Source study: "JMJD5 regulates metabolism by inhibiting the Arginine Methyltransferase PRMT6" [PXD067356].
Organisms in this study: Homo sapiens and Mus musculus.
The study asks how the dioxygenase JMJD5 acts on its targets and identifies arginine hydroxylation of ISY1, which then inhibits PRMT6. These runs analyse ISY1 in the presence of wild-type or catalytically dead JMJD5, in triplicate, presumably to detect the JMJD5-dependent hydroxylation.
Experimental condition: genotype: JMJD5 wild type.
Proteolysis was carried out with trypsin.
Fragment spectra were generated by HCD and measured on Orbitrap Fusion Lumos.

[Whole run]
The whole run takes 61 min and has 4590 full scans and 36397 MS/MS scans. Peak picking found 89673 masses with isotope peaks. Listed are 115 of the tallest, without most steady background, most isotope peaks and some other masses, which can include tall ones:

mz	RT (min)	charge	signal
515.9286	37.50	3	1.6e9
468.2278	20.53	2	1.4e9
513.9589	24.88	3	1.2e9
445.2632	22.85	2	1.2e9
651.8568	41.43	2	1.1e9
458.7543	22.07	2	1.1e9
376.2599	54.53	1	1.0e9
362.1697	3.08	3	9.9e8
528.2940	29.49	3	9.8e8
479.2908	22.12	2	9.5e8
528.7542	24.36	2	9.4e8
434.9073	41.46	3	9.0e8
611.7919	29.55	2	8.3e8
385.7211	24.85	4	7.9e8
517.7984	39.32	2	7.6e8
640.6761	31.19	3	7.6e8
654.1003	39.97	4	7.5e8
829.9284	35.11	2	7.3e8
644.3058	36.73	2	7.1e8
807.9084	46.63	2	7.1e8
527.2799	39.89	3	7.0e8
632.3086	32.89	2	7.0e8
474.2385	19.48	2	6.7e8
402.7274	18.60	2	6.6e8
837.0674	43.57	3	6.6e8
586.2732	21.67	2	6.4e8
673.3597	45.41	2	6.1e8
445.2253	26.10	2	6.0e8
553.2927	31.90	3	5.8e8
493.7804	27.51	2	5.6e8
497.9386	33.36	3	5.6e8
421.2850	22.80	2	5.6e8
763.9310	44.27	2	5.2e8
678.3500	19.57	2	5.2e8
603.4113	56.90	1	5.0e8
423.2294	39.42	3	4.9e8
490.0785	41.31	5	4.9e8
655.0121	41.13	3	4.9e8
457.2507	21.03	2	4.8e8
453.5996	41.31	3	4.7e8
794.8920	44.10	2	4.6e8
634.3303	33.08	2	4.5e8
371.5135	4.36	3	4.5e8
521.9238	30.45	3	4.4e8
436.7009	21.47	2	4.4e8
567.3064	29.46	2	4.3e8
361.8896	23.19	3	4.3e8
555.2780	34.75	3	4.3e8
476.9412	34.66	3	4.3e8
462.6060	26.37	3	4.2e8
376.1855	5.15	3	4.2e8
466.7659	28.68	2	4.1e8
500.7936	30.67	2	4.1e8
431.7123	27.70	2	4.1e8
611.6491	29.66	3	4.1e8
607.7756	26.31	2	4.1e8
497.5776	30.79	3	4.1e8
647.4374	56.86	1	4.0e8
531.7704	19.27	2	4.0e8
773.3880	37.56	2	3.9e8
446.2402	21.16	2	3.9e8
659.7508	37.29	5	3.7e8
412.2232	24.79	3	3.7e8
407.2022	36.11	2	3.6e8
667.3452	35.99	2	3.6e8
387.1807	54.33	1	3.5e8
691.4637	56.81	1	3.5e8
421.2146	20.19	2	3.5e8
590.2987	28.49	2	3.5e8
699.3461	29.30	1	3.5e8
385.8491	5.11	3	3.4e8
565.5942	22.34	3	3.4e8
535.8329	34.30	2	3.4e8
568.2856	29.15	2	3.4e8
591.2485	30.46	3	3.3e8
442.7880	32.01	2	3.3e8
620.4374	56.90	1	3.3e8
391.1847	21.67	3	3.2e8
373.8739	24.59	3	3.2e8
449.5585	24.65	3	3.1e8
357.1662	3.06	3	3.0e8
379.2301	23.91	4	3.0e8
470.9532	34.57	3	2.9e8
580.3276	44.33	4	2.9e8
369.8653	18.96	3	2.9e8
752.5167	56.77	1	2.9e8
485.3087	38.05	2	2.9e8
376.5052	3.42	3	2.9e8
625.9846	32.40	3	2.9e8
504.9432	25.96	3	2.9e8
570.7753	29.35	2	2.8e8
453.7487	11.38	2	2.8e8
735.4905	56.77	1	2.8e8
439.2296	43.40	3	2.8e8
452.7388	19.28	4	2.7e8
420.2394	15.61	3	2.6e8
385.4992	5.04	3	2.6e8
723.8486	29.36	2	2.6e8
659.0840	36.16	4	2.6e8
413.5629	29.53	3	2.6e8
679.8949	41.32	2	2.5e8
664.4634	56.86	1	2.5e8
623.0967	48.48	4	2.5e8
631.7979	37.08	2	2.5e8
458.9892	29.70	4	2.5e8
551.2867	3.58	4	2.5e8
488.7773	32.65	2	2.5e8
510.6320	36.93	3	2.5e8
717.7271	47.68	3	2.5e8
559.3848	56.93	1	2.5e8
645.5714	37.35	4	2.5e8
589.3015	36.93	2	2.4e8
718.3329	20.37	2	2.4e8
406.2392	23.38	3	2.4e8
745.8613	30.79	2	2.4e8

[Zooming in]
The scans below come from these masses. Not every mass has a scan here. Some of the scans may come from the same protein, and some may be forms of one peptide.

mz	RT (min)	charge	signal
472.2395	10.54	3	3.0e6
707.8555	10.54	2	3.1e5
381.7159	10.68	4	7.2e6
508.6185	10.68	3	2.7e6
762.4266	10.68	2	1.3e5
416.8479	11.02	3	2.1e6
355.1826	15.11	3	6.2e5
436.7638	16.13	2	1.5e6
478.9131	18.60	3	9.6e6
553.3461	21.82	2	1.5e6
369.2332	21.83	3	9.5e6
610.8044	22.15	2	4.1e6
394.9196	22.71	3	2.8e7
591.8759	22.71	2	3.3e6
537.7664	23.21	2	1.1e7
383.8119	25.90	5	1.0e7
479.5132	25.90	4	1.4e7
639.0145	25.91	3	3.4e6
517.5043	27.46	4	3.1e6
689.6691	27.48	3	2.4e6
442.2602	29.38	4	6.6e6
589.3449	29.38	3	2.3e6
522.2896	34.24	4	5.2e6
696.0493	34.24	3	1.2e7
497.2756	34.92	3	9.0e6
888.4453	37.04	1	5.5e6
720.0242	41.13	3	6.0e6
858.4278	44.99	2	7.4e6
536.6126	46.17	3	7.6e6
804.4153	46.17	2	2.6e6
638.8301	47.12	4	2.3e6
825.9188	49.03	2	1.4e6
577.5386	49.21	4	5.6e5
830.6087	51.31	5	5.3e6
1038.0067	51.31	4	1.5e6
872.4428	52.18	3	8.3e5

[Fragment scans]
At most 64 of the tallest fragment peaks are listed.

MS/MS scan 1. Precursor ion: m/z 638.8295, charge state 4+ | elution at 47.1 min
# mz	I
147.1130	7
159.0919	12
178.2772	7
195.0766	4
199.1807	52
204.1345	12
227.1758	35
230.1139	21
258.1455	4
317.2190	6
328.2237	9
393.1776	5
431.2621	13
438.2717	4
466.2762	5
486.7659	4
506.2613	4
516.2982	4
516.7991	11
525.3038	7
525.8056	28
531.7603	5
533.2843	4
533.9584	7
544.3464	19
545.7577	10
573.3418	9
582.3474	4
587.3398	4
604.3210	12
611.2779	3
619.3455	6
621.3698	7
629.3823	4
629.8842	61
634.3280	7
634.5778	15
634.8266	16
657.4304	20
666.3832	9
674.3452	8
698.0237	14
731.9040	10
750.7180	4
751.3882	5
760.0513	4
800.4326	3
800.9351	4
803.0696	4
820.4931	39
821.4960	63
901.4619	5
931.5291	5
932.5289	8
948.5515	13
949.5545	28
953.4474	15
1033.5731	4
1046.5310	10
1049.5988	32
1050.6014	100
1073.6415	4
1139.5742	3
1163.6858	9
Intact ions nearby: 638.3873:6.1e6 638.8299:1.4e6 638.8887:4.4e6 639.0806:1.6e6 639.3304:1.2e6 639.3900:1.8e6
Candidates:
1) RFTAGAFSDHMALLRAFQAWQK (90%)
Peak annotations: 147.11 y1, 159.09 W immonium, 258.15 y2-NH3, 533.28 b5, 533.96 y13³⁺, 545.76 b10²⁺, 604.32 b6, 611.28 b11²⁺, 634.33 p-H2O⁴⁺, 634.58 p-NH3⁴⁺, 634.83 p-NH3⁴⁺ isotope, 666.38 y11²⁺, 674.35 b18³⁺, 698.02 b19³⁺, 731.90 y12²⁺, 751.39 b7, 760.05 b20³⁺, 800.43 y13²⁺, 800.94 y13²⁺ isotope, 901.46 y15²⁺, 953.45 b9, 1046.53 b19²⁺, 1139.57 b20²⁺
Likely also present: LLTQYILNLGK (2+), giving 204.13 y2, 227.18 b2, 317.22 y3, 328.22 b3, 431.26 y4, 544.35 y5, 619.35 b5, 657.43 y6, 820.49 y7, 948.55 y8, 1049.60 y9

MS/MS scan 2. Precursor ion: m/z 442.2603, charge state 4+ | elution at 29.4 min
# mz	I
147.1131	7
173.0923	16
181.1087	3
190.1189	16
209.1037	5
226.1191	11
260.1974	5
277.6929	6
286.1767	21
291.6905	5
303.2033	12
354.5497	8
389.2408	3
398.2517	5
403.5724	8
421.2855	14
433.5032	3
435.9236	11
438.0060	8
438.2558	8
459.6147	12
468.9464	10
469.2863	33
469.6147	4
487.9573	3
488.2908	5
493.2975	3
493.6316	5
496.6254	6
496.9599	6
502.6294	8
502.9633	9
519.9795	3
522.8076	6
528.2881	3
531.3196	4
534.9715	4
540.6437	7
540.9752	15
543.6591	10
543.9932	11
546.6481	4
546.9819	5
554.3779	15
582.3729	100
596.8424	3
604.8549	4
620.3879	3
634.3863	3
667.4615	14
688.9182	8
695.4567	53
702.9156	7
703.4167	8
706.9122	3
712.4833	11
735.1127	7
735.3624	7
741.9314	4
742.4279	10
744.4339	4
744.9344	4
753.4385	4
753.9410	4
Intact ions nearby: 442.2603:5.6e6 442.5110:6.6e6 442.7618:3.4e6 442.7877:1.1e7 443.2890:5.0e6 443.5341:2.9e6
Candidates:
1) HAVRSLIQRFPVTNK (99%)
Peak annotations: 147.11 y1, 173.09 y3-NH3²⁺, 181.11 a2, 209.10 b2, 354.55 b9³⁺, 389.24 b7²⁺, 398.25 internal IQR, 403.57 b10³⁺, 435.92 b11³⁺, 438.01 p-NH3⁴⁺, 438.26 p-NH3⁴⁺ isotope, 468.95 b12³⁺, 502.63 b13³⁺, 502.96 b13³⁺ isotope, 519.98 y13³⁺, 522.81 b9-NH3²⁺, 531.32 b9²⁺, 540.64 b14³⁺, 543.66 y14³⁺, 543.99 y14³⁺ isotope, 604.85 b10²⁺, 702.92 b12²⁺, 703.42 b12²⁺ isotope, 744.43 b13-H2O²⁺, 744.93 b13-H2O²⁺ isotope, 753.44 b13²⁺, 753.94 b13²⁺ isotope

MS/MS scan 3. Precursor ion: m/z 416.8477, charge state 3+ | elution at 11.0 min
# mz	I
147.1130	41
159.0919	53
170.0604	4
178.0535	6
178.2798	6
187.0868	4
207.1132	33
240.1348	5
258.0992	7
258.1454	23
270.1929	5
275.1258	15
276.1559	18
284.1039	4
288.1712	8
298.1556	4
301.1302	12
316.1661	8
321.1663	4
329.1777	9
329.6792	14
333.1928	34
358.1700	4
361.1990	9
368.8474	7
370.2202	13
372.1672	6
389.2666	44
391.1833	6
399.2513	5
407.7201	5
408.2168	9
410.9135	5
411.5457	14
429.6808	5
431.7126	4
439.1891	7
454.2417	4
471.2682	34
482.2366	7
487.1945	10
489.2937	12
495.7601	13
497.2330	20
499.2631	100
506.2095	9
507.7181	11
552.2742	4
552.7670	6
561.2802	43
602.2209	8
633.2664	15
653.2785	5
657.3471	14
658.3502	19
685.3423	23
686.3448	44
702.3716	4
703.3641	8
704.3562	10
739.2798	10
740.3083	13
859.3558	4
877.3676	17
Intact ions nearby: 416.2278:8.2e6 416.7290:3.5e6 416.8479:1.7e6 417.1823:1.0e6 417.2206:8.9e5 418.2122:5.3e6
Candidates:
1) AYHHSFDDEK (99%)
Peak annotations: 147.11 y1, 207.11 a2, 258.15 y2-H2O, 276.16 y2, 372.17 b3, 391.18 y3, 429.68 b7²⁺, 439.19 y7²⁺, 487.19 b8²⁺, 506.21 y4, 507.72 y8²⁺, 653.28 y5, 740.31 y6, 859.36 y7-H2O, 877.37 y7

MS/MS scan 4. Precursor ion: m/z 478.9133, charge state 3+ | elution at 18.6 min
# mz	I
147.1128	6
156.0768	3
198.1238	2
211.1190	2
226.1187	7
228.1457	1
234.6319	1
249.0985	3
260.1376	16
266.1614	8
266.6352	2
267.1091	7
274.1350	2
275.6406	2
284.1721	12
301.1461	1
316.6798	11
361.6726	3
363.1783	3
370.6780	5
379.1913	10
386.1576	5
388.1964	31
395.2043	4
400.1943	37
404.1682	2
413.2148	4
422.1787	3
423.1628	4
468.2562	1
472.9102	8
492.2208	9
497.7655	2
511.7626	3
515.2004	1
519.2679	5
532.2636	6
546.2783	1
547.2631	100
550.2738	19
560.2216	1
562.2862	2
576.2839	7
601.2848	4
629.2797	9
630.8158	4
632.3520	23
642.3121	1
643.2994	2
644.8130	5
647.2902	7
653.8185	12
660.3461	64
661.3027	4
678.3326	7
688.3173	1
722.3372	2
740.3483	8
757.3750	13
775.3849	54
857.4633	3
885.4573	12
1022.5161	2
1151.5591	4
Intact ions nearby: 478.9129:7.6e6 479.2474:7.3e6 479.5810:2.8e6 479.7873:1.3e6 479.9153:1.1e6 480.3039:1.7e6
Candidates:
1) ARGDFLPQHEHK (99%)
Peak annotations: 147.11 y1, 198.12 internal PQ-CO, 211.12 b2-NH3, 226.12 internal PQ, 228.15 b2, 249.10 internal HE-H2O, 266.16 y2-H2O, 266.64 y4-H2O²⁺, 267.11 internal HE, 274.14 b5²⁺, 275.64 y4²⁺, 284.17 y2, 363.18 internal PQH, 379.19 y6-H2O²⁺, 386.16 internal HEH-H2O, 388.20 y6²⁺, 395.20 y3-H2O, 400.19 b4, 404.17 internal HEH, 413.21 y3, 472.91 p-H2O³⁺, 492.22 internal PQHE, 511.76 b9²⁺, 519.27 a5, 532.26 y4-H2O, 547.26 b5, 550.27 y4, 576.28 b10²⁺, 629.28 internal PQHEH, 632.35 a6, 644.81 b11²⁺, 660.35 b6, 661.30 y5-NH3, 678.33 y5, 757.38 y6-H2O, 775.38 y6, 857.46 a8, 885.46 b8, 1022.52 b9, 1151.56 b10

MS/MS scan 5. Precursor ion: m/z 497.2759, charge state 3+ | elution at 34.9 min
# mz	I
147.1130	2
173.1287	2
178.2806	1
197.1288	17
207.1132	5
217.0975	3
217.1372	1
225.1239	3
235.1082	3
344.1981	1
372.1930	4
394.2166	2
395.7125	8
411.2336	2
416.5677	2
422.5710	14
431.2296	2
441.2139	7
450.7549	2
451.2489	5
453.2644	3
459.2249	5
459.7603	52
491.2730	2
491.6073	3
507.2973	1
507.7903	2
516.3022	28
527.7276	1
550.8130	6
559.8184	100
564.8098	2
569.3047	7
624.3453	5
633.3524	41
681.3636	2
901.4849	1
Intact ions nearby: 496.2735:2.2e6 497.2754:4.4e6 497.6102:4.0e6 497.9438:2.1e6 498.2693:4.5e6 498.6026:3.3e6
Candidates:
1) (-17.03)-QLFSLPSRTRSSK (99%)
Peak annotations: 147.11 y1, 197.13 a2, 207.11 b2-H2O, 217.10 internal FS-H2O, 225.12 b2, 235.11 internal FS, 344.20 a3, 372.19 b3, 411.23 y7²⁺, 422.57 y11³⁺, 431.23 a4, 441.21 b4-H2O, 450.75 y8-H2O²⁺, 451.25 y8-NH3²⁺, 459.22 b4, 459.76 y8²⁺, 491.27 p-H2O³⁺, 491.61 p-H2O³⁺ isotope, 507.30 y9-H2O²⁺, 507.79 y9-NH3²⁺, 516.30 y9²⁺, 550.81 y10-H2O²⁺, 559.82 y10²⁺, 624.35 y11-H2O²⁺, 633.35 y11²⁺, 901.48 y8-NH3

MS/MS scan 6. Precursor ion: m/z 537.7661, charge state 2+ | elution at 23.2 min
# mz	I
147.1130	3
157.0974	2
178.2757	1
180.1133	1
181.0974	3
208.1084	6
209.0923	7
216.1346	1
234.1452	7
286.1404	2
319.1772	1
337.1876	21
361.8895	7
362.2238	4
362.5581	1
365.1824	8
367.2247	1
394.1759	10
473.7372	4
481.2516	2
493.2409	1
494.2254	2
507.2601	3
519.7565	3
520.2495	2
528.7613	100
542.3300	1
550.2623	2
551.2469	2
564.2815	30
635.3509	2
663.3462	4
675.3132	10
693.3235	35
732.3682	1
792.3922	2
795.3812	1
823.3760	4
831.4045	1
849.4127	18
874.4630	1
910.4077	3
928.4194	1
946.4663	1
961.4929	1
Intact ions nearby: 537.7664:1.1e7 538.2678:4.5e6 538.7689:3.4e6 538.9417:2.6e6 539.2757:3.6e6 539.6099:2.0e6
Candidates:
1) QPGVEGLC(+57.02)SK (99%)
Peak annotations: 147.11 y1, 157.10 internal GV, 208.11 b2-H2O, 209.09 b2-NH3, 216.13 y2-H2O, 234.15 y2, 286.14 internal GVE, 365.18 b4-NH3, 394.18 y3, 473.74 y9²⁺, 493.24 b5-H2O, 494.23 b5-NH3, 507.26 y4, 528.76 p-H2O²⁺, 550.26 b6-H2O, 551.25 b6-NH3, 564.28 y5, 663.35 b7-H2O, 675.31 y6-H2O, 693.32 y6, 792.39 y7, 823.38 b8-H2O, 831.40 y8-H2O, 849.41 y8, 910.41 b9-H2O, 928.42 b9, 946.47 y9

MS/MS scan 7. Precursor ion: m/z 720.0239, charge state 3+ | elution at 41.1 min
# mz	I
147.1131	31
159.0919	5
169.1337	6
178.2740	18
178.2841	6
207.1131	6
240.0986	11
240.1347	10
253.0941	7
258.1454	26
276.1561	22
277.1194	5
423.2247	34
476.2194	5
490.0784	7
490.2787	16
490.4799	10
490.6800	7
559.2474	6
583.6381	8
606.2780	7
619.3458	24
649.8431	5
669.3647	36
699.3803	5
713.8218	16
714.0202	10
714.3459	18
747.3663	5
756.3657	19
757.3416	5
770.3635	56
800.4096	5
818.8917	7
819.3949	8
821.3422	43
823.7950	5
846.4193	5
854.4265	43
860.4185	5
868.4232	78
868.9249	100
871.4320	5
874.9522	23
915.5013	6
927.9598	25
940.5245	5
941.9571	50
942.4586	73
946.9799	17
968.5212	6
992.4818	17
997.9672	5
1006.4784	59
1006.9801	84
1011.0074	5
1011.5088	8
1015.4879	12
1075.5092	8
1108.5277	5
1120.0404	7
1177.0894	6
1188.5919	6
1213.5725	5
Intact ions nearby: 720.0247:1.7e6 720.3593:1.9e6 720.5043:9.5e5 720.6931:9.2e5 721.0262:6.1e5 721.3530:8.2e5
Candidates:
1) RGESEFDSFRQSLPVFEK (99%)
Peak annotations: 147.11 y1, 258.15 y2-H2O, 276.16 y2, 277.12 internal EF, 423.22 y3, 559.25 b5, 606.28 b10²⁺, 619.35 y5, 669.36 y11²⁺, 713.82 b12²⁺, 714.02 p-H2O³⁺, 714.35 p-NH3³⁺, 770.36 b13²⁺, 800.41 y13²⁺, 818.89 b14²⁺, 819.39 b14²⁺ isotope, 821.34 b7, 868.42 b15²⁺, 868.92 b15²⁺ isotope, 941.96 b16²⁺, 942.46 b16²⁺ isotope, 992.48 y17-H2O²⁺, 997.97 b17-NH3²⁺, 1006.48 b17²⁺, 1006.98 b17²⁺ isotope

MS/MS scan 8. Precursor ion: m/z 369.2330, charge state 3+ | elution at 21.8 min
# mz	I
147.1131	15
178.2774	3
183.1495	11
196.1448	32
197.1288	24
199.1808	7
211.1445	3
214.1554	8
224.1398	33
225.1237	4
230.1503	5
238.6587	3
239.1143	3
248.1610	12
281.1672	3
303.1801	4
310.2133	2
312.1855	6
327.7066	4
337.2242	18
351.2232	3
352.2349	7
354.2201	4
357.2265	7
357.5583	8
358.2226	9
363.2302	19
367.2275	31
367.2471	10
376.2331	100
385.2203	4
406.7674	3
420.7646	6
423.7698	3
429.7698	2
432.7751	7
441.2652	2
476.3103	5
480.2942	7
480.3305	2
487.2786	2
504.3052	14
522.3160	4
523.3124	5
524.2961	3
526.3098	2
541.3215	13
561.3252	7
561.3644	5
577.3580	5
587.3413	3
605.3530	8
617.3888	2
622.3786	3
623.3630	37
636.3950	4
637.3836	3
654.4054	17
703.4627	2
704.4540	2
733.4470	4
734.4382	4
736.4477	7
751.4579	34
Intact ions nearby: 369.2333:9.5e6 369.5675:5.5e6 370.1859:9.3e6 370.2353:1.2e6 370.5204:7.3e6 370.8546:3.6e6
Candidates:
1) QLIPIRHTK (99%)
Peak annotations: 147.11 y1, 183.15 internal IP-CO, 211.14 internal IP, 214.16 a2, 224.14 b2-H2O, 225.12 b2-NH3, 230.15 y2-H2O, 239.11 internal HT, 248.16 y2, 327.71 y5²⁺, 337.22 b3-H2O, 352.23 b6-H2O²⁺, 363.23 p-H2O³⁺, 367.23 y6-H2O²⁺, 367.25 internal PIR, 376.23 y6²⁺, 385.22 y3, 420.76 b7-H2O²⁺, 423.77 y7-H2O²⁺, 429.77 b7²⁺, 432.78 y7²⁺, 480.29 b8²⁺, 480.33 internal IPIR, 504.31 internal PIRH, 523.31 y4-H2O, 524.30 y4-NH3, 541.32 y4, 605.35 internal PIRHT, 636.40 y5-H2O, 637.38 y5-NH3, 654.41 y5, 703.46 b6-H2O, 733.45 y6-H2O, 734.44 y6-NH3, 751.46 y6

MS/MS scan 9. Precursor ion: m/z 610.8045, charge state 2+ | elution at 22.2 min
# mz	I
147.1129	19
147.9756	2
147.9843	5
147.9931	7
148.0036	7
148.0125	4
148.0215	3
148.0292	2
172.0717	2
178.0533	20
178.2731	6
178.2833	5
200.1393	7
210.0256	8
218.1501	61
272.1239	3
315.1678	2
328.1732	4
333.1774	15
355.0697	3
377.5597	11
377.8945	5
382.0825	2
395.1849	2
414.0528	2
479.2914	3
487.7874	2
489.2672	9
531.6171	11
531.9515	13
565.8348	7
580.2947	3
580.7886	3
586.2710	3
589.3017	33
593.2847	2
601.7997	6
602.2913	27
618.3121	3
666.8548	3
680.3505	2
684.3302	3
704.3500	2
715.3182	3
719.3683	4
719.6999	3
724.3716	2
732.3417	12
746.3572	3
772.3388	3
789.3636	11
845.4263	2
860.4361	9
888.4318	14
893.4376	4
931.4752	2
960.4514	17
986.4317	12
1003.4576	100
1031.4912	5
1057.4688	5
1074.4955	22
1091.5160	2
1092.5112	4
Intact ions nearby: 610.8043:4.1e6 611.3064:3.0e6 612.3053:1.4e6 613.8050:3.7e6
Candidates:
1) (+43.01)-QRFQEGVDAK (80%)
Peak annotations: 147.11 y1, 172.07 b1, 200.14 y2-H2O, 218.15 y2, 272.12 internal GVD, 315.17 y3-H2O, 328.17 b2, 333.18 y3, 395.18 b6²⁺, 489.27 y5, 586.27 b4-NH3, 601.80 p-H2O²⁺, 602.29 p-NH3²⁺, 618.31 y6, 704.35 a5, 715.32 b5-NH3, 732.34 b5, 772.34 b6-NH3, 789.36 b6, 860.44 a7, 888.43 b7, 893.44 y8, 986.43 b8-NH3, 1003.46 b8, 1057.47 b9-NH3, 1074.50 b9

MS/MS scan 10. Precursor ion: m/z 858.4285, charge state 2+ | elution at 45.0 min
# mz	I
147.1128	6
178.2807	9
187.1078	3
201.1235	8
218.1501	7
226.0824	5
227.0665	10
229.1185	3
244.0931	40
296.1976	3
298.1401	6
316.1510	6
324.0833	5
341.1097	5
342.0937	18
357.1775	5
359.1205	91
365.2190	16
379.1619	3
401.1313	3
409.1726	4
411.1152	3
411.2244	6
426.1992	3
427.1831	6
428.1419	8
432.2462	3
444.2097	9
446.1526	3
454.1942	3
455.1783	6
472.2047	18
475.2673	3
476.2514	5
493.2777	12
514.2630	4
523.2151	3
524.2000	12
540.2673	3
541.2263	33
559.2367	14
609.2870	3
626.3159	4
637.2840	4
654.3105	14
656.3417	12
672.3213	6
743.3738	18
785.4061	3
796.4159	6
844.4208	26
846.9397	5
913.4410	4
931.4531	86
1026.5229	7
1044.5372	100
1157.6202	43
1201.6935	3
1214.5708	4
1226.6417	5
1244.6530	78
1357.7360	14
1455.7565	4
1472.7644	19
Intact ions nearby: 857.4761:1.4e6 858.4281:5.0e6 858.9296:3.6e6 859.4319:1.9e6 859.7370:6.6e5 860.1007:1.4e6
Candidates:
1) DQDLSILSTSYQFAK (99%)
Peak annotations: 147.11 y1, 201.12 y2-NH3, 218.15 y2, 226.08 b2-H2O, 227.07 b2-NH3, 229.12 internal DL, 244.09 b2, 298.14 internal DLS-H2O, 316.15 internal DLS, 341.11 b3-H2O, 342.09 b3-NH3, 357.18 internal QDL, 359.12 b3, 365.22 y3, 379.16 internal SYQ, 444.21 a4, 454.19 b4-H2O, 455.18 b4-NH3, 472.20 b4, 475.27 y4-H2O, 476.25 y4-NH3, 493.28 y4, 514.26 y9-NH3²⁺, 541.23 b5-H2O, 559.24 b5, 654.31 b6-H2O, 656.34 y5, 672.32 b6, 743.37 y6, 785.41 b7, 844.42 y7, 913.44 y8-H2O, 931.45 y8, 1026.52 y9-H2O, 1044.54 y9, 1157.62 y10, 1226.64 y11-H2O, 1244.65 y11, 1357.74 y12, 1472.76 y13

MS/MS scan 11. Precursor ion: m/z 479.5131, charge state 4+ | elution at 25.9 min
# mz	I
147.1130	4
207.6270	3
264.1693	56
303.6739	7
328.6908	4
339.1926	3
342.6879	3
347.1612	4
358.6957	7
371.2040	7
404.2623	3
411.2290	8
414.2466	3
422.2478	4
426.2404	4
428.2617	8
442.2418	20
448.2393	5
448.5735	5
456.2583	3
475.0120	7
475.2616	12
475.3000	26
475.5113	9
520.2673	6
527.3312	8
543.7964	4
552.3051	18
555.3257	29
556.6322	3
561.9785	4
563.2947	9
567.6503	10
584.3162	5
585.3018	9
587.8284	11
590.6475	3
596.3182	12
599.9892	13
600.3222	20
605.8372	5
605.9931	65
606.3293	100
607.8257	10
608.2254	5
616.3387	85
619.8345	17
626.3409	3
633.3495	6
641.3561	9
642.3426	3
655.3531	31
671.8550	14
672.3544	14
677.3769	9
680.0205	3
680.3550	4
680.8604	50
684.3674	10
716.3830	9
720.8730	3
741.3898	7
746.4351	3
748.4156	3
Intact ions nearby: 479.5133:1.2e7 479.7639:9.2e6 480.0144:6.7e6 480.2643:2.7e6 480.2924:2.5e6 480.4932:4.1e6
Candidates:
1) VDRAIEGAQRAAAMARTK (99%)
Peak annotations: 147.11 y1, 303.67 y5²⁺, 339.19 y6²⁺, 342.69 b6²⁺, 371.20 b3, 404.26 y3, 411.23 y12³⁺, 414.25 a4, 442.24 b4, 456.26 internal DRAI, 475.01 p-H2O⁴⁺, 475.26 p-NH3⁴⁺, 475.30 y4, 475.51 p-NH3⁴⁺ isotope, 527.33 a5, 543.80 y10-NH3²⁺, 552.31 y10²⁺, 555.33 b5, 556.63 b16³⁺, 567.65 y16³⁺, 584.32 b11²⁺, 587.83 y11²⁺, 605.99 y17³⁺, 606.33 y17³⁺ isotope, 607.83 y12-NH3²⁺, 616.34 y12²⁺, 619.83 b12²⁺, 655.35 b13²⁺, 671.86 y13-H2O²⁺, 672.35 y13-H2O²⁺ isotope, 677.38 y6, 680.86 y13²⁺, 684.37 b6, 720.87 b14²⁺, 741.39 b7, 748.42 y7

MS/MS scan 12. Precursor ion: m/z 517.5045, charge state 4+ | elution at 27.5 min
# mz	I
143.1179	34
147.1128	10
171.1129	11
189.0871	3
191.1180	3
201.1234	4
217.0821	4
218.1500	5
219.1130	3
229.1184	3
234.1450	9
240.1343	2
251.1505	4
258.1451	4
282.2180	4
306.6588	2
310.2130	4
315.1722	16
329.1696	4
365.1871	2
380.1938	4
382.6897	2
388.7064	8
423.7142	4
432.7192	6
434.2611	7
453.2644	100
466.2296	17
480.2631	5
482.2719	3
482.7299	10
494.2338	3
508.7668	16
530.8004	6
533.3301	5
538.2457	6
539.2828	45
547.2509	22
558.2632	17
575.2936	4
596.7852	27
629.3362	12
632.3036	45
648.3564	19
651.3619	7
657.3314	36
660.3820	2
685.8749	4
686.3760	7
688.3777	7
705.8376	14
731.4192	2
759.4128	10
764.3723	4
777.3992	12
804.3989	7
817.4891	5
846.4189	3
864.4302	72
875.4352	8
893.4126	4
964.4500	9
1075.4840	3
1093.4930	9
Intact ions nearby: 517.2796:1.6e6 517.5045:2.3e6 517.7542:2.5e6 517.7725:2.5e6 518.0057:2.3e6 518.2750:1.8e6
Candidates:
1) TERGNVFAVEAENREMSK (99%)
Peak annotations: 147.11 y1, 234.15 y2, 329.17 b6²⁺, 365.19 y3, 382.69 y6²⁺, 482.73 y8²⁺, 538.25 y9-H2O²⁺, 547.25 y9²⁺, 558.26 b5, 596.79 y10²⁺, 629.34 a6, 632.30 y11²⁺, 657.33 b6, 705.84 y12²⁺, 764.37 y6, 804.40 b7, 875.44 b8, 893.41 y7, 964.45 y8, 1075.48 y9-H2O, 1093.49 y9
Likely also present: GLSEDVSISK (2+), giving 171.11 b2, 258.15 b3, 434.26 y4, 533.33 y5, 648.36 y6, 777.40 y7, 864.43 y8

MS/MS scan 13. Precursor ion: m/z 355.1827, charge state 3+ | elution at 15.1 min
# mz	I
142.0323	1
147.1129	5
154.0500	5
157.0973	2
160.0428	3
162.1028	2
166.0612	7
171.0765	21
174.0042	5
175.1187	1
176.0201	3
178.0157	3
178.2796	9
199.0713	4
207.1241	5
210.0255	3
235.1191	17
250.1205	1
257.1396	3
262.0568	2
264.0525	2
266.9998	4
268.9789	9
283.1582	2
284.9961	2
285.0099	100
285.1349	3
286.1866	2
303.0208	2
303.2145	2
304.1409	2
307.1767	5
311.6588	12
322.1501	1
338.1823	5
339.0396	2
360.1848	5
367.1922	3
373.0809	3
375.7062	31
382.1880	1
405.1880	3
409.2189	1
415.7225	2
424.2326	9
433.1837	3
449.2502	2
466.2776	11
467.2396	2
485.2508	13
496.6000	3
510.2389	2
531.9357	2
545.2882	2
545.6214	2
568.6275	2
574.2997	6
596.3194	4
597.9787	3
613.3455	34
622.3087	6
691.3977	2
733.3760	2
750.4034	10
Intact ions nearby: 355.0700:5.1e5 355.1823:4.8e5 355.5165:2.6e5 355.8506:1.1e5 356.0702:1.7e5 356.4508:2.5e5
Candidates:
1) ESPHFYRK (99%)
Peak annotations: 147.11 y1, 199.07 b2-H2O, 283.16 y6³⁺, 286.19 y2-NH3, 303.21 y2, 304.14 internal SPH-H2O, 307.18 y4²⁺, 322.15 internal SPH, 367.19 y5-NH3²⁺, 375.71 y5²⁺, 382.19 internal PHF, 415.72 y6-NH3²⁺, 424.23 y6²⁺, 433.18 b4-H2O, 449.25 y3-NH3, 466.28 y3, 467.24 internal FYR, 596.32 y4-NH3, 613.35 y4, 733.38 y5-NH3, 750.40 y5

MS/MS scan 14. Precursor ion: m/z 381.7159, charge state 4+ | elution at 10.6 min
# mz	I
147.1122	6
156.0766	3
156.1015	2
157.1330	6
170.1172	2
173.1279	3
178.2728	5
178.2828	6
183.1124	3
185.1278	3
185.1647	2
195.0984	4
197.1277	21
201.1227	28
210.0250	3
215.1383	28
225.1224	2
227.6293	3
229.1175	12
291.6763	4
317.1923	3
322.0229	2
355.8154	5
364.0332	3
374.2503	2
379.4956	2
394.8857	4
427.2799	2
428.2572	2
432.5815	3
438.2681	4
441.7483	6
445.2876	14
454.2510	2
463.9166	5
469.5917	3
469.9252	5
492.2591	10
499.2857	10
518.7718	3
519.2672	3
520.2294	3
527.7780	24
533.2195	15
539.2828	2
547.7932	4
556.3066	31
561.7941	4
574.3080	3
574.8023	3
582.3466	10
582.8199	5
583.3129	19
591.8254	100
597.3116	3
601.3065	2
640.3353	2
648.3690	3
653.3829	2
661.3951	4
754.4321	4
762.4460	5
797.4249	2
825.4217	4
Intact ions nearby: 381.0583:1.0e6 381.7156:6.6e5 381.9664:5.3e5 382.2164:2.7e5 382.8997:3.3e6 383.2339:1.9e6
Candidates:
1) VEIANSRTAHARAK (99%)
Peak annotations: 147.11 y1, 157.13 internal IA-CO, 185.13 internal IA, 201.12 a2, 229.12 b2, 291.68 y5²⁺, 374.25 y3, 394.89 y11³⁺, 427.28 y4-H2O, 428.26 y4-NH3, 432.58 y12³⁺, 445.29 y4, 499.29 y9²⁺, 547.79 y10-NH3²⁺, 556.31 y10²⁺, 582.35 y5, 582.82 y11-H2O²⁺, 583.31 y11-NH3²⁺, 591.83 y11²⁺, 648.37 y12²⁺, 653.38 y6, 754.43 y7

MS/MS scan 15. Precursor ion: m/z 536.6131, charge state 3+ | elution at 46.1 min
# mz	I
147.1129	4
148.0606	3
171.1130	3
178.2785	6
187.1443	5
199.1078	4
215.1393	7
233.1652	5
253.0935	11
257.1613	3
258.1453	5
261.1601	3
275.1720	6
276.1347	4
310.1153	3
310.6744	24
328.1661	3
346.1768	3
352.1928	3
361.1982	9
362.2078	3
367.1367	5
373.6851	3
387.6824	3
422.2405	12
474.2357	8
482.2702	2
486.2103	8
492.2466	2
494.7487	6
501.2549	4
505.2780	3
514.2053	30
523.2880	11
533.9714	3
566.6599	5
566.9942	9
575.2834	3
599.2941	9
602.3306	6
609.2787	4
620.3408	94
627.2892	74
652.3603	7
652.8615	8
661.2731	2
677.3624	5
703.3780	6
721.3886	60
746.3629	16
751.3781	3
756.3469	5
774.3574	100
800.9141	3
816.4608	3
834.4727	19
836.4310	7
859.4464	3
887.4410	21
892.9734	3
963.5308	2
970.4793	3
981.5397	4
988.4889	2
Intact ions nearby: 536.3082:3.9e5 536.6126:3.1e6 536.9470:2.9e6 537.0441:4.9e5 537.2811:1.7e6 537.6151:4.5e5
Candidates:
1) DHGGFLFITPTFQK (99%)
Peak annotations: 147.11 y1, 171.11 internal TP-CO, 187.14 internal IT-CO, 199.11 internal TP, 215.14 internal IT, 233.17 internal FL-CO, 253.09 b2, 257.16 y2-H2O, 258.15 y2-NH3, 261.16 internal FL, 275.17 y2, 276.13 internal FQ, 310.12 b3, 310.67 y5²⁺, 328.17 internal PTF-H2O, 346.18 internal PTF, 352.19 y6-H2O²⁺, 361.20 y6²⁺, 362.21 internal FIT, 367.14 b4, 387.68 b7²⁺, 422.24 y3, 474.24 internal PTFQ, 482.27 y8-H2O²⁺, 486.21 a5, 494.75 b9²⁺, 505.28 y4-H2O, 514.21 b5, 523.29 y4, 599.29 a6, 602.33 y5-H2O, 609.28 b6-H2O, 620.34 y5, 627.29 b6, 703.38 y6-H2O, 721.39 y6, 746.36 a7, 756.35 b7-H2O, 774.36 b7, 816.46 y7-H2O, 834.47 y7, 859.45 a8, 887.44 b8, 963.53 y8-H2O, 970.48 b9-H2O, 981.54 y8, 988.49 b9

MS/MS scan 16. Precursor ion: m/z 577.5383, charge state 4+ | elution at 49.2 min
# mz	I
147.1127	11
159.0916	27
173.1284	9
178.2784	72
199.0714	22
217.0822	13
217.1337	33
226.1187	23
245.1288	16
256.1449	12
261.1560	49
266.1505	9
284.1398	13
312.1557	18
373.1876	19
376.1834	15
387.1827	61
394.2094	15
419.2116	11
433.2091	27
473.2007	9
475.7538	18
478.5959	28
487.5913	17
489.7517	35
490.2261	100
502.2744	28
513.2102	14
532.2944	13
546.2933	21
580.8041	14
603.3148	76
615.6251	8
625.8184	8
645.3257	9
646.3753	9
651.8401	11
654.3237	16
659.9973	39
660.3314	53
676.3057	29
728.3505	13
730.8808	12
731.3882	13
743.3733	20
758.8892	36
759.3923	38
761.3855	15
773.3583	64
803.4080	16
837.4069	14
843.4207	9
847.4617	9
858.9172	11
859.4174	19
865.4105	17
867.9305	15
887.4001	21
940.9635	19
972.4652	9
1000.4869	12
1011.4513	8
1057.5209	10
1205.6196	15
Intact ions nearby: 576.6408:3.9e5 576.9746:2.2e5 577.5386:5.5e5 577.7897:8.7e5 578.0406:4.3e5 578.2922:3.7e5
Candidates:
1) ESLPFQFAHHLLNPWNDNK (99%)
Peak annotations: 147.11 y1, 159.09 W immonium, 199.07 b2-H2O, 217.08 b2, 217.13 internal PF-CO, 245.13 internal PF, 256.14 internal PW-CO, 261.16 y2, 284.14 internal PW, 312.16 b3-H2O, 373.19 internal PFQ, 376.18 y3, 387.18 y6²⁺, 473.20 y4-NH3, 490.23 y4, 513.21 internal PWND, 625.82 y10²⁺, 645.33 b11-H2O²⁺, 660.00 y16³⁺, 660.33 y16³⁺ isotope, 676.31 y5, 728.35 internal PFQFAH, 758.89 b13-H2O²⁺, 759.39 b13-H2O²⁺ isotope, 773.36 y6, 803.41 y13²⁺, 858.92 y14-NH3²⁺, 859.42 y14-NH3²⁺ isotope, 887.40 y7, 940.96 y15²⁺, 1000.49 y8, 1057.52 b9

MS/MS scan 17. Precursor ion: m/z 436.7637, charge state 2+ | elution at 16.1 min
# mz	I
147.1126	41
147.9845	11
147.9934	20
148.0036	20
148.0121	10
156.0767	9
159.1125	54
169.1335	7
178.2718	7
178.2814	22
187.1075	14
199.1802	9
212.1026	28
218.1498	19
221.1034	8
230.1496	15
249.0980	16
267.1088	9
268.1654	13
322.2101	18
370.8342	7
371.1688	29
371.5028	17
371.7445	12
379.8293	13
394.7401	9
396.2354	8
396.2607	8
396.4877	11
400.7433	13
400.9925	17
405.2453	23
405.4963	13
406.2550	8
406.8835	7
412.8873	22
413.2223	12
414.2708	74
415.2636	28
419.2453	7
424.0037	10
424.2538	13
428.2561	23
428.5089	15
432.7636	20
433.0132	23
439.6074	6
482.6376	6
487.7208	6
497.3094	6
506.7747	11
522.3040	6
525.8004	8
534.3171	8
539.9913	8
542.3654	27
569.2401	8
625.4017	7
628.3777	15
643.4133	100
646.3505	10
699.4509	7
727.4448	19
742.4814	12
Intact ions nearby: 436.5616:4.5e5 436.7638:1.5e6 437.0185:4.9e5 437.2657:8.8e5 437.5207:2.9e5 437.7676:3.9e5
Candidates:
1) (+43.01)-SVTKPVAK (90%)
Peak annotations: 147.11 y1, 212.10 b2-H2O, 218.15 y2, 268.17 internal PVA, 322.21 y6²⁺, 371.74 y7²⁺, 396.26 y4-H2O, 414.27 y4, 542.37 y5, 625.40 y6-H2O, 643.41 y6, 742.48 y7

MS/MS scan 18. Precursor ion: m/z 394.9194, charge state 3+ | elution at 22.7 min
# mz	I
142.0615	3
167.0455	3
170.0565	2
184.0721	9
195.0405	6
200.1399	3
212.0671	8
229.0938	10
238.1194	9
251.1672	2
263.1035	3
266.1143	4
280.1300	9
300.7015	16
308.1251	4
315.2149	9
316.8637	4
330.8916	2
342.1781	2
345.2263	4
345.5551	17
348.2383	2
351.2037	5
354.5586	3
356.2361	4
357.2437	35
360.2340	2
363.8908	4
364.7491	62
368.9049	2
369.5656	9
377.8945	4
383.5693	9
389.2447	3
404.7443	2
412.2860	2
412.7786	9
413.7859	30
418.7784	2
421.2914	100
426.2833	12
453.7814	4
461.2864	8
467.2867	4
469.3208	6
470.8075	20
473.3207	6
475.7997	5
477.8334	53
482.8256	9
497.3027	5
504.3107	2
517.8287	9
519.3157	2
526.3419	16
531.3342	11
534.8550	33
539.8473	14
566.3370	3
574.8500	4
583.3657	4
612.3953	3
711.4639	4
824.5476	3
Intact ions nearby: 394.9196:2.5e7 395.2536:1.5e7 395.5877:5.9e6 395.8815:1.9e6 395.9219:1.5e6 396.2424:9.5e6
Candidates:
1) NNILVRGIRK (99%)
Peak annotations: 200.14 y3-NH3²⁺, 212.07 b2-NH3, 229.09 b2, 315.21 y5²⁺, 342.18 b3, 356.24 y6-NH3²⁺, 364.75 y6²⁺, 389.24 p-NH3³⁺, 412.78 y7-NH3²⁺, 421.29 y7²⁺, 426.28 internal LVRG, 469.32 y8-NH3²⁺, 473.32 y4, 477.83 y8²⁺, 526.34 y9-NH3²⁺, 534.86 y9²⁺, 612.40 y5-NH3, 711.46 y6-NH3, 824.55 y7-NH3

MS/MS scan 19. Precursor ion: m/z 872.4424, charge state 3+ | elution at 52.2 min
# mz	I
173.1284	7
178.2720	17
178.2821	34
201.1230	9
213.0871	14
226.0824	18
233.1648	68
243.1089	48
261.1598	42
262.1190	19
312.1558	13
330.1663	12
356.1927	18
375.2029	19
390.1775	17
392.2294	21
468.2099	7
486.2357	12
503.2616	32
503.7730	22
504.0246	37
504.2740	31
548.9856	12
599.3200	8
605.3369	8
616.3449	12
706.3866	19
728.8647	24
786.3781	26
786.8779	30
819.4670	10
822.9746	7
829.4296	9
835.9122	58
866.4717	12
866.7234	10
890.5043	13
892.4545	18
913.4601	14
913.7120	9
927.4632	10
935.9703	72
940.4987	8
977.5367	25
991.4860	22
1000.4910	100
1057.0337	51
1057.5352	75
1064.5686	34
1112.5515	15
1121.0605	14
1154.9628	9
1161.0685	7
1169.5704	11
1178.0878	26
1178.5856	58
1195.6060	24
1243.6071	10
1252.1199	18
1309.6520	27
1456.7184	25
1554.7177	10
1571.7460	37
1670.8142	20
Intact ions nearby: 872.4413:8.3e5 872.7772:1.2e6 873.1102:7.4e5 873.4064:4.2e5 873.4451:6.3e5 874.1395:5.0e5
Candidates:
1) IFNQLESIVDFNMSSALTRQSSK (99%)
Peak annotations: 173.13 internal SI-CO, 201.12 internal SI, 233.16 a2, 243.11 internal NQ, 261.16 b2, 262.12 internal FN, 312.16 internal LES-H2O, 330.17 internal LES, 356.19 internal NQL, 375.20 b3, 390.18 internal FNQ, 486.24 b4-NH3, 503.26 b4, 599.32 b5-NH3, 605.34 y5, 616.34 b5, 706.39 y6, 728.86 y13²⁺, 786.38 y14²⁺, 786.88 y14²⁺ isotope, 819.47 y7, 835.91 y15²⁺, 890.50 y8, 892.45 y16²⁺, 927.46 y17-NH3²⁺, 935.97 y17²⁺, 977.54 y9, 991.49 y18-H2O²⁺, 1000.49 y18²⁺, 1057.03 y19²⁺, 1057.54 y19²⁺ isotope, 1064.57 y10, 1112.55 y20-NH3²⁺, 1121.06 y20²⁺, 1169.57 y21-NH3²⁺, 1178.09 y21²⁺, 1178.59 y11-NH3, 1195.61 y11, 1309.65 y12, 1456.72 y13, 1554.72 y14-NH3, 1571.75 y14, 1670.81 y15

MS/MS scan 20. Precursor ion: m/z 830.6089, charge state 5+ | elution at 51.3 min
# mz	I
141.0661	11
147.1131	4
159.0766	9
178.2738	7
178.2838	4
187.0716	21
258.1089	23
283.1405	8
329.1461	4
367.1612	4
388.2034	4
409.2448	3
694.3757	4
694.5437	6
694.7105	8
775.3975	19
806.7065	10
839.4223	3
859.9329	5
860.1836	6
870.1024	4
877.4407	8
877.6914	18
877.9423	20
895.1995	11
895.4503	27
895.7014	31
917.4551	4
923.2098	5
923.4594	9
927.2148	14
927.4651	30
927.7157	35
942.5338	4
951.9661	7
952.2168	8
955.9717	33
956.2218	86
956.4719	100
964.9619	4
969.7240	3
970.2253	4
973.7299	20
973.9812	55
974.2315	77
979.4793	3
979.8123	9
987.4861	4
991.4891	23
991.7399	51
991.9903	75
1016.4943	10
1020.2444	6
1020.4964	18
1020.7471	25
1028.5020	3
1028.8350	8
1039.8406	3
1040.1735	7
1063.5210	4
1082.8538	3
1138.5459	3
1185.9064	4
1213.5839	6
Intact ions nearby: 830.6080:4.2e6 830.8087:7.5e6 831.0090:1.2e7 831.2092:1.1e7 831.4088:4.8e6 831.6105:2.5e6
Candidates:
1) ADAADQAALAARQEC(+57.02)DIARAVARELSPDFYQPGPDYVK (90%)
Peak annotations: 147.11 y1, 159.08 a2, 187.07 b2, 258.11 b3, 329.15 b4, 388.20 y7²⁺, 409.24 y3, 775.40 y7, 955.97 y16²⁺, 979.48 b28³⁺, 979.81 b28³⁺ isotope, 991.49 y17²⁺, 1028.50 b29³⁺, 1028.84 b29³⁺ isotope, 1082.85 b30³⁺, 1213.58 y10

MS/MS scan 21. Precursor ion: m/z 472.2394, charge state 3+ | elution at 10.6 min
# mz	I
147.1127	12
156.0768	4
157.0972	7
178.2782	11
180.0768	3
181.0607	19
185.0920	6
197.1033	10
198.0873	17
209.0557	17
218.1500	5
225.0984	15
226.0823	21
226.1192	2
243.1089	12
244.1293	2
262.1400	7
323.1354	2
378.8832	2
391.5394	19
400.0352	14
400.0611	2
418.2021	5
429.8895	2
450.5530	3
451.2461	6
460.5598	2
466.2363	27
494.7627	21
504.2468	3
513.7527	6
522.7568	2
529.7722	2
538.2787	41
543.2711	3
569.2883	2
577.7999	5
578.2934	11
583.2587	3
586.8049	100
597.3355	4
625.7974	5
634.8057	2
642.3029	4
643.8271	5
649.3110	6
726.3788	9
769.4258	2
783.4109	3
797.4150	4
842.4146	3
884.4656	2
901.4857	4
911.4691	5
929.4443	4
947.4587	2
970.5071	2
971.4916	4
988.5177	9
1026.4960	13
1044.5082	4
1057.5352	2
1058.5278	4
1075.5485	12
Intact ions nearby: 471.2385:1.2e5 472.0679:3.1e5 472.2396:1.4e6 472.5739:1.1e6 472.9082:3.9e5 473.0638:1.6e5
Candidates:
1) QNPSSGARLNQDK (99%)
Peak annotations: 147.11 y1, 157.10 internal PS-CO, 185.09 internal PS, 225.10 b2-H2O, 226.08 b2-NH3, 243.11 b2, 244.13 y2-H2O, 262.14 y2, 323.14 b3-NH3, 391.54 y11³⁺, 451.25 y8²⁺, 466.24 p-H2O³⁺, 494.76 y9²⁺, 504.25 y4, 538.28 y10²⁺, 577.80 y11-H2O²⁺, 578.29 y11-NH3²⁺, 586.80 y11²⁺, 625.80 b12-H2O²⁺, 634.81 b12²⁺, 643.83 y12²⁺, 884.47 y8-NH3, 901.49 y8, 911.47 b9, 970.51 y9-H2O, 971.49 y9-NH3, 988.52 y9, 1057.54 y10-H2O, 1058.53 y10-NH3, 1075.55 y10

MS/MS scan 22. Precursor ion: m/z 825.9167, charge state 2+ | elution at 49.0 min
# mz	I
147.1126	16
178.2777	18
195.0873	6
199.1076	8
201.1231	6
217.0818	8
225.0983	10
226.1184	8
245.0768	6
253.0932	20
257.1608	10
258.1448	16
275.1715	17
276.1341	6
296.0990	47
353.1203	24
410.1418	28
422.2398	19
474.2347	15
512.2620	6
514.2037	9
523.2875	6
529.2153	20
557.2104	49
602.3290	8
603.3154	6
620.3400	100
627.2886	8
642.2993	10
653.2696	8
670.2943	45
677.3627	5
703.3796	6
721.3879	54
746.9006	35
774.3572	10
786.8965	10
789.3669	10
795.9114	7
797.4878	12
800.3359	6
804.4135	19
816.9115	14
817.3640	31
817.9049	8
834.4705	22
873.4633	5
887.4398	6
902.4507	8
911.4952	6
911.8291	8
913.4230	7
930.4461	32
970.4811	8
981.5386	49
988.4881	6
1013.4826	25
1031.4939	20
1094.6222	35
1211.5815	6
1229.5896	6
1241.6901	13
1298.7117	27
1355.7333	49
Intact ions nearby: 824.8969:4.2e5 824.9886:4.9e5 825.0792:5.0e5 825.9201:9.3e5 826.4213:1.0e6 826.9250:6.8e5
Compared with scan 15, this peptide measures about 43.00 Da heavier. Recurring here: scan 15's y1, y2, y3, y4, y5, y6, y7 and y8. Shifted by that mass: that scan's b2 to 296.10, b3 to 353.12, b4 to 410.14, b5 to 557.21, b6 to 670.29.
Candidates:
1) (+43.01)-DHGGFLFITPTFQK (90%)
Peak annotations: 147.11 y1, 195.09 internal HG, 199.11 internal TP, 257.16 y2-H2O, 258.14 y2-NH3, 275.17 y2, 276.13 internal FQ, 296.10 b2, 353.12 b3, 410.14 b4, 422.24 y3, 474.23 internal PTFQ, 523.29 y4, 529.22 a5, 557.21 b5, 602.33 y5-H2O, 603.32 y5-NH3, 620.34 y5, 642.30 a6, 670.29 b6, 703.38 y6-H2O, 721.39 y6, 746.90 y13²⁺, 789.37 a7, 816.91 p-H2O²⁺, 817.36 b7, 834.47 y7, 902.45 a8, 930.45 b8, 981.54 y8, 1013.48 b9-H2O, 1031.49 b9, 1094.62 y9, 1211.58 b11-H2O, 1229.59 b11, 1241.69 y10, 1298.71 y11, 1355.73 y12

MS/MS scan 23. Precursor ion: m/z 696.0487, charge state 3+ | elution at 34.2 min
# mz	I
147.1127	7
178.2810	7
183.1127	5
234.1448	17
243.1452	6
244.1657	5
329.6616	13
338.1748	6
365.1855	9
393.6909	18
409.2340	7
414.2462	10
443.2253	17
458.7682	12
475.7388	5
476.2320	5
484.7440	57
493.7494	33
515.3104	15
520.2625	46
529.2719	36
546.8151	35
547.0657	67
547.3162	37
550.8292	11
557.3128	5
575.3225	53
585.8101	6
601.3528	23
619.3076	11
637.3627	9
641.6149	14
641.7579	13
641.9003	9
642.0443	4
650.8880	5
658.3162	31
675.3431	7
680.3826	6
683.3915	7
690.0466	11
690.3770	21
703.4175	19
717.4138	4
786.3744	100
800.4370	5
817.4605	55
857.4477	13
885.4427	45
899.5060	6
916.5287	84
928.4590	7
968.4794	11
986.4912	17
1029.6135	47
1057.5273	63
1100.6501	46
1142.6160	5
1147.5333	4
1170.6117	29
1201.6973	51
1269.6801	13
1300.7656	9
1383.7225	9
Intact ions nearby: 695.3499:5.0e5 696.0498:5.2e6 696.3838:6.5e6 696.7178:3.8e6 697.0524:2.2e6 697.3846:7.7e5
Candidates:
1) RSVADEQVTAIVNKPLMSK (99%)
Peak annotations: 147.11 y1, 234.14 y2, 243.15 internal NK, 329.66 b6²⁺, 365.19 y3, 393.69 b7²⁺, 409.23 y7²⁺, 414.25 b4, 443.23 b8²⁺, 458.77 y8²⁺, 484.74 b9-H2O²⁺, 493.75 b9²⁺, 515.31 y9²⁺, 520.26 b10-H2O²⁺, 529.27 b5, 550.83 y10²⁺, 557.31 y5-H2O, 575.32 y5, 585.81 b11²⁺, 601.35 y11²⁺, 650.89 y12²⁺, 658.32 b6, 690.05 p-H2O³⁺, 690.38 p-NH3³⁺, 703.42 y6, 786.37 b7, 800.44 y7-NH3, 817.46 y7, 857.45 a8, 885.44 b8, 899.51 y8-NH3, 916.53 y8, 968.48 b9-H2O, 986.49 b9, 1029.61 y9, 1057.53 b10, 1100.65 y10, 1142.62 a11, 1170.61 b11, 1201.70 y11, 1269.68 b12, 1300.77 y12, 1383.72 b13

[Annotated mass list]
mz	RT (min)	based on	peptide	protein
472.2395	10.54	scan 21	QNPSSGARLNQDK	JPH1
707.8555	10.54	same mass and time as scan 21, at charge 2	QNPSSGARLNQDK	JPH1
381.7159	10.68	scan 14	VEIANSRTAHARAK	JPH1
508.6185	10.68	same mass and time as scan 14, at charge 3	VEIANSRTAHARAK	JPH1
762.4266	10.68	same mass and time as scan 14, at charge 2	VEIANSRTAHARAK	JPH1
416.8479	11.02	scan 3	AYHHSFDDEK	YTHDC2
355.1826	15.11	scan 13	ESPHFYRK	JPH1
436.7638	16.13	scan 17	(+43.01)-SVTKPVAK	JPH1
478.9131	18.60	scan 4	ARGDFLPQHEHK	ZFYVE16
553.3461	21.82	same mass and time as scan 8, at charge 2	QLIPIRHTK	JPH1
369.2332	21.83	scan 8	QLIPIRHTK	JPH1
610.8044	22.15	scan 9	(+43.01)-QRFQEGVDAK (uncertain)	JPH1, if the peptide is right
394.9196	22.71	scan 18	NNILVRGIRK	JPH1
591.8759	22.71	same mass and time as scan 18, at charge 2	NNILVRGIRK	JPH1
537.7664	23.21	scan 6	QPGVEGLC(+57.02)SK	ZFYVE16
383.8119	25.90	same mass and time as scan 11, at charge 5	VDRAIEGAQRAAAMARTK	JPH1
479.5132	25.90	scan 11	VDRAIEGAQRAAAMARTK	JPH1
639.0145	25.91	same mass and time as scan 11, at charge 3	VDRAIEGAQRAAAMARTK	JPH1
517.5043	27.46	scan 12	TERGNVFAVEAENREMSK	YTHDC2
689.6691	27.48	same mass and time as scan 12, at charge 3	TERGNVFAVEAENREMSK	YTHDC2
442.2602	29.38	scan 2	HAVRSLIQRFPVTNK	YTHDC2
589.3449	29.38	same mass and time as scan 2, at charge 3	HAVRSLIQRFPVTNK	YTHDC2
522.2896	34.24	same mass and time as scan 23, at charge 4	RSVADEQVTAIVNKPLMSK	JPH1
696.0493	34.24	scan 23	RSVADEQVTAIVNKPLMSK	JPH1
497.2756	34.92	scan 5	(-17.03)-QLFSLPSRTRSSK	ZFYVE16
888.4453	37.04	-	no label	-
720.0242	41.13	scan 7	RGESEFDSFRQSLPVFEK	YTHDC2
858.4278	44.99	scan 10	DQDLSILSTSYQFAK	ZFYVE16
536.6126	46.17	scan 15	DHGGFLFITPTFQK	ZFYVE16
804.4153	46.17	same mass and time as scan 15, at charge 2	DHGGFLFITPTFQK	ZFYVE16
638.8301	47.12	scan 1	RFTAGAFSDHMALLRAFQAWQK	YTHDC2
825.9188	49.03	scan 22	(+43.01)-DHGGFLFITPTFQK	ZFYVE16
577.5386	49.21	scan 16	ESLPFQFAHHLLNPWNDNK	YTHDC2
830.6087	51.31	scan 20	ADAADQAALAARQEC(+57.02)DIARAVARELSPDFYQPGPDYVK	JPH1
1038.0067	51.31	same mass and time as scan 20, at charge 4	ADAADQAALAARQEC(+57.02)DIARAVARELSPDFYQPGPDYVK	JPH1
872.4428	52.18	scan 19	IFNQLESIVDFNMSSALTRQSSK	ZFYVE16

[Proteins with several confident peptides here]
- Scans 1, 2, 3, 7, 12 and 16: 6 peptides of 3'-5' RNA helicase YTHDC2 (YTHDC2, Q9H6S0). These scans cover residues 125-139, 148-165, 181-198, 594-603, 888-909 and 1377-1395 of its 1430 residues.
- Scans 4, 5, 6, 10, 15, 19 and 22: 6 peptides of Zinc finger FYVE domain-containing protein 16 (ZFYVE16, Q7Z3T8). These scans cover residues 232-254, 393-404, 651-663, 856-865, 1148-1161 and 1438-1452 of its 1539 residues.
- Scans 8, 11, 13, 14, 17, 18, 20, 21 and 23: 9 peptides of Junctophilin-1 (JPH1, Q9HDC5). These scans cover residues 333-351, 356-425, 451-458, 486-517 and 594-601 of its 661 residues. Scan 9 may belong here too.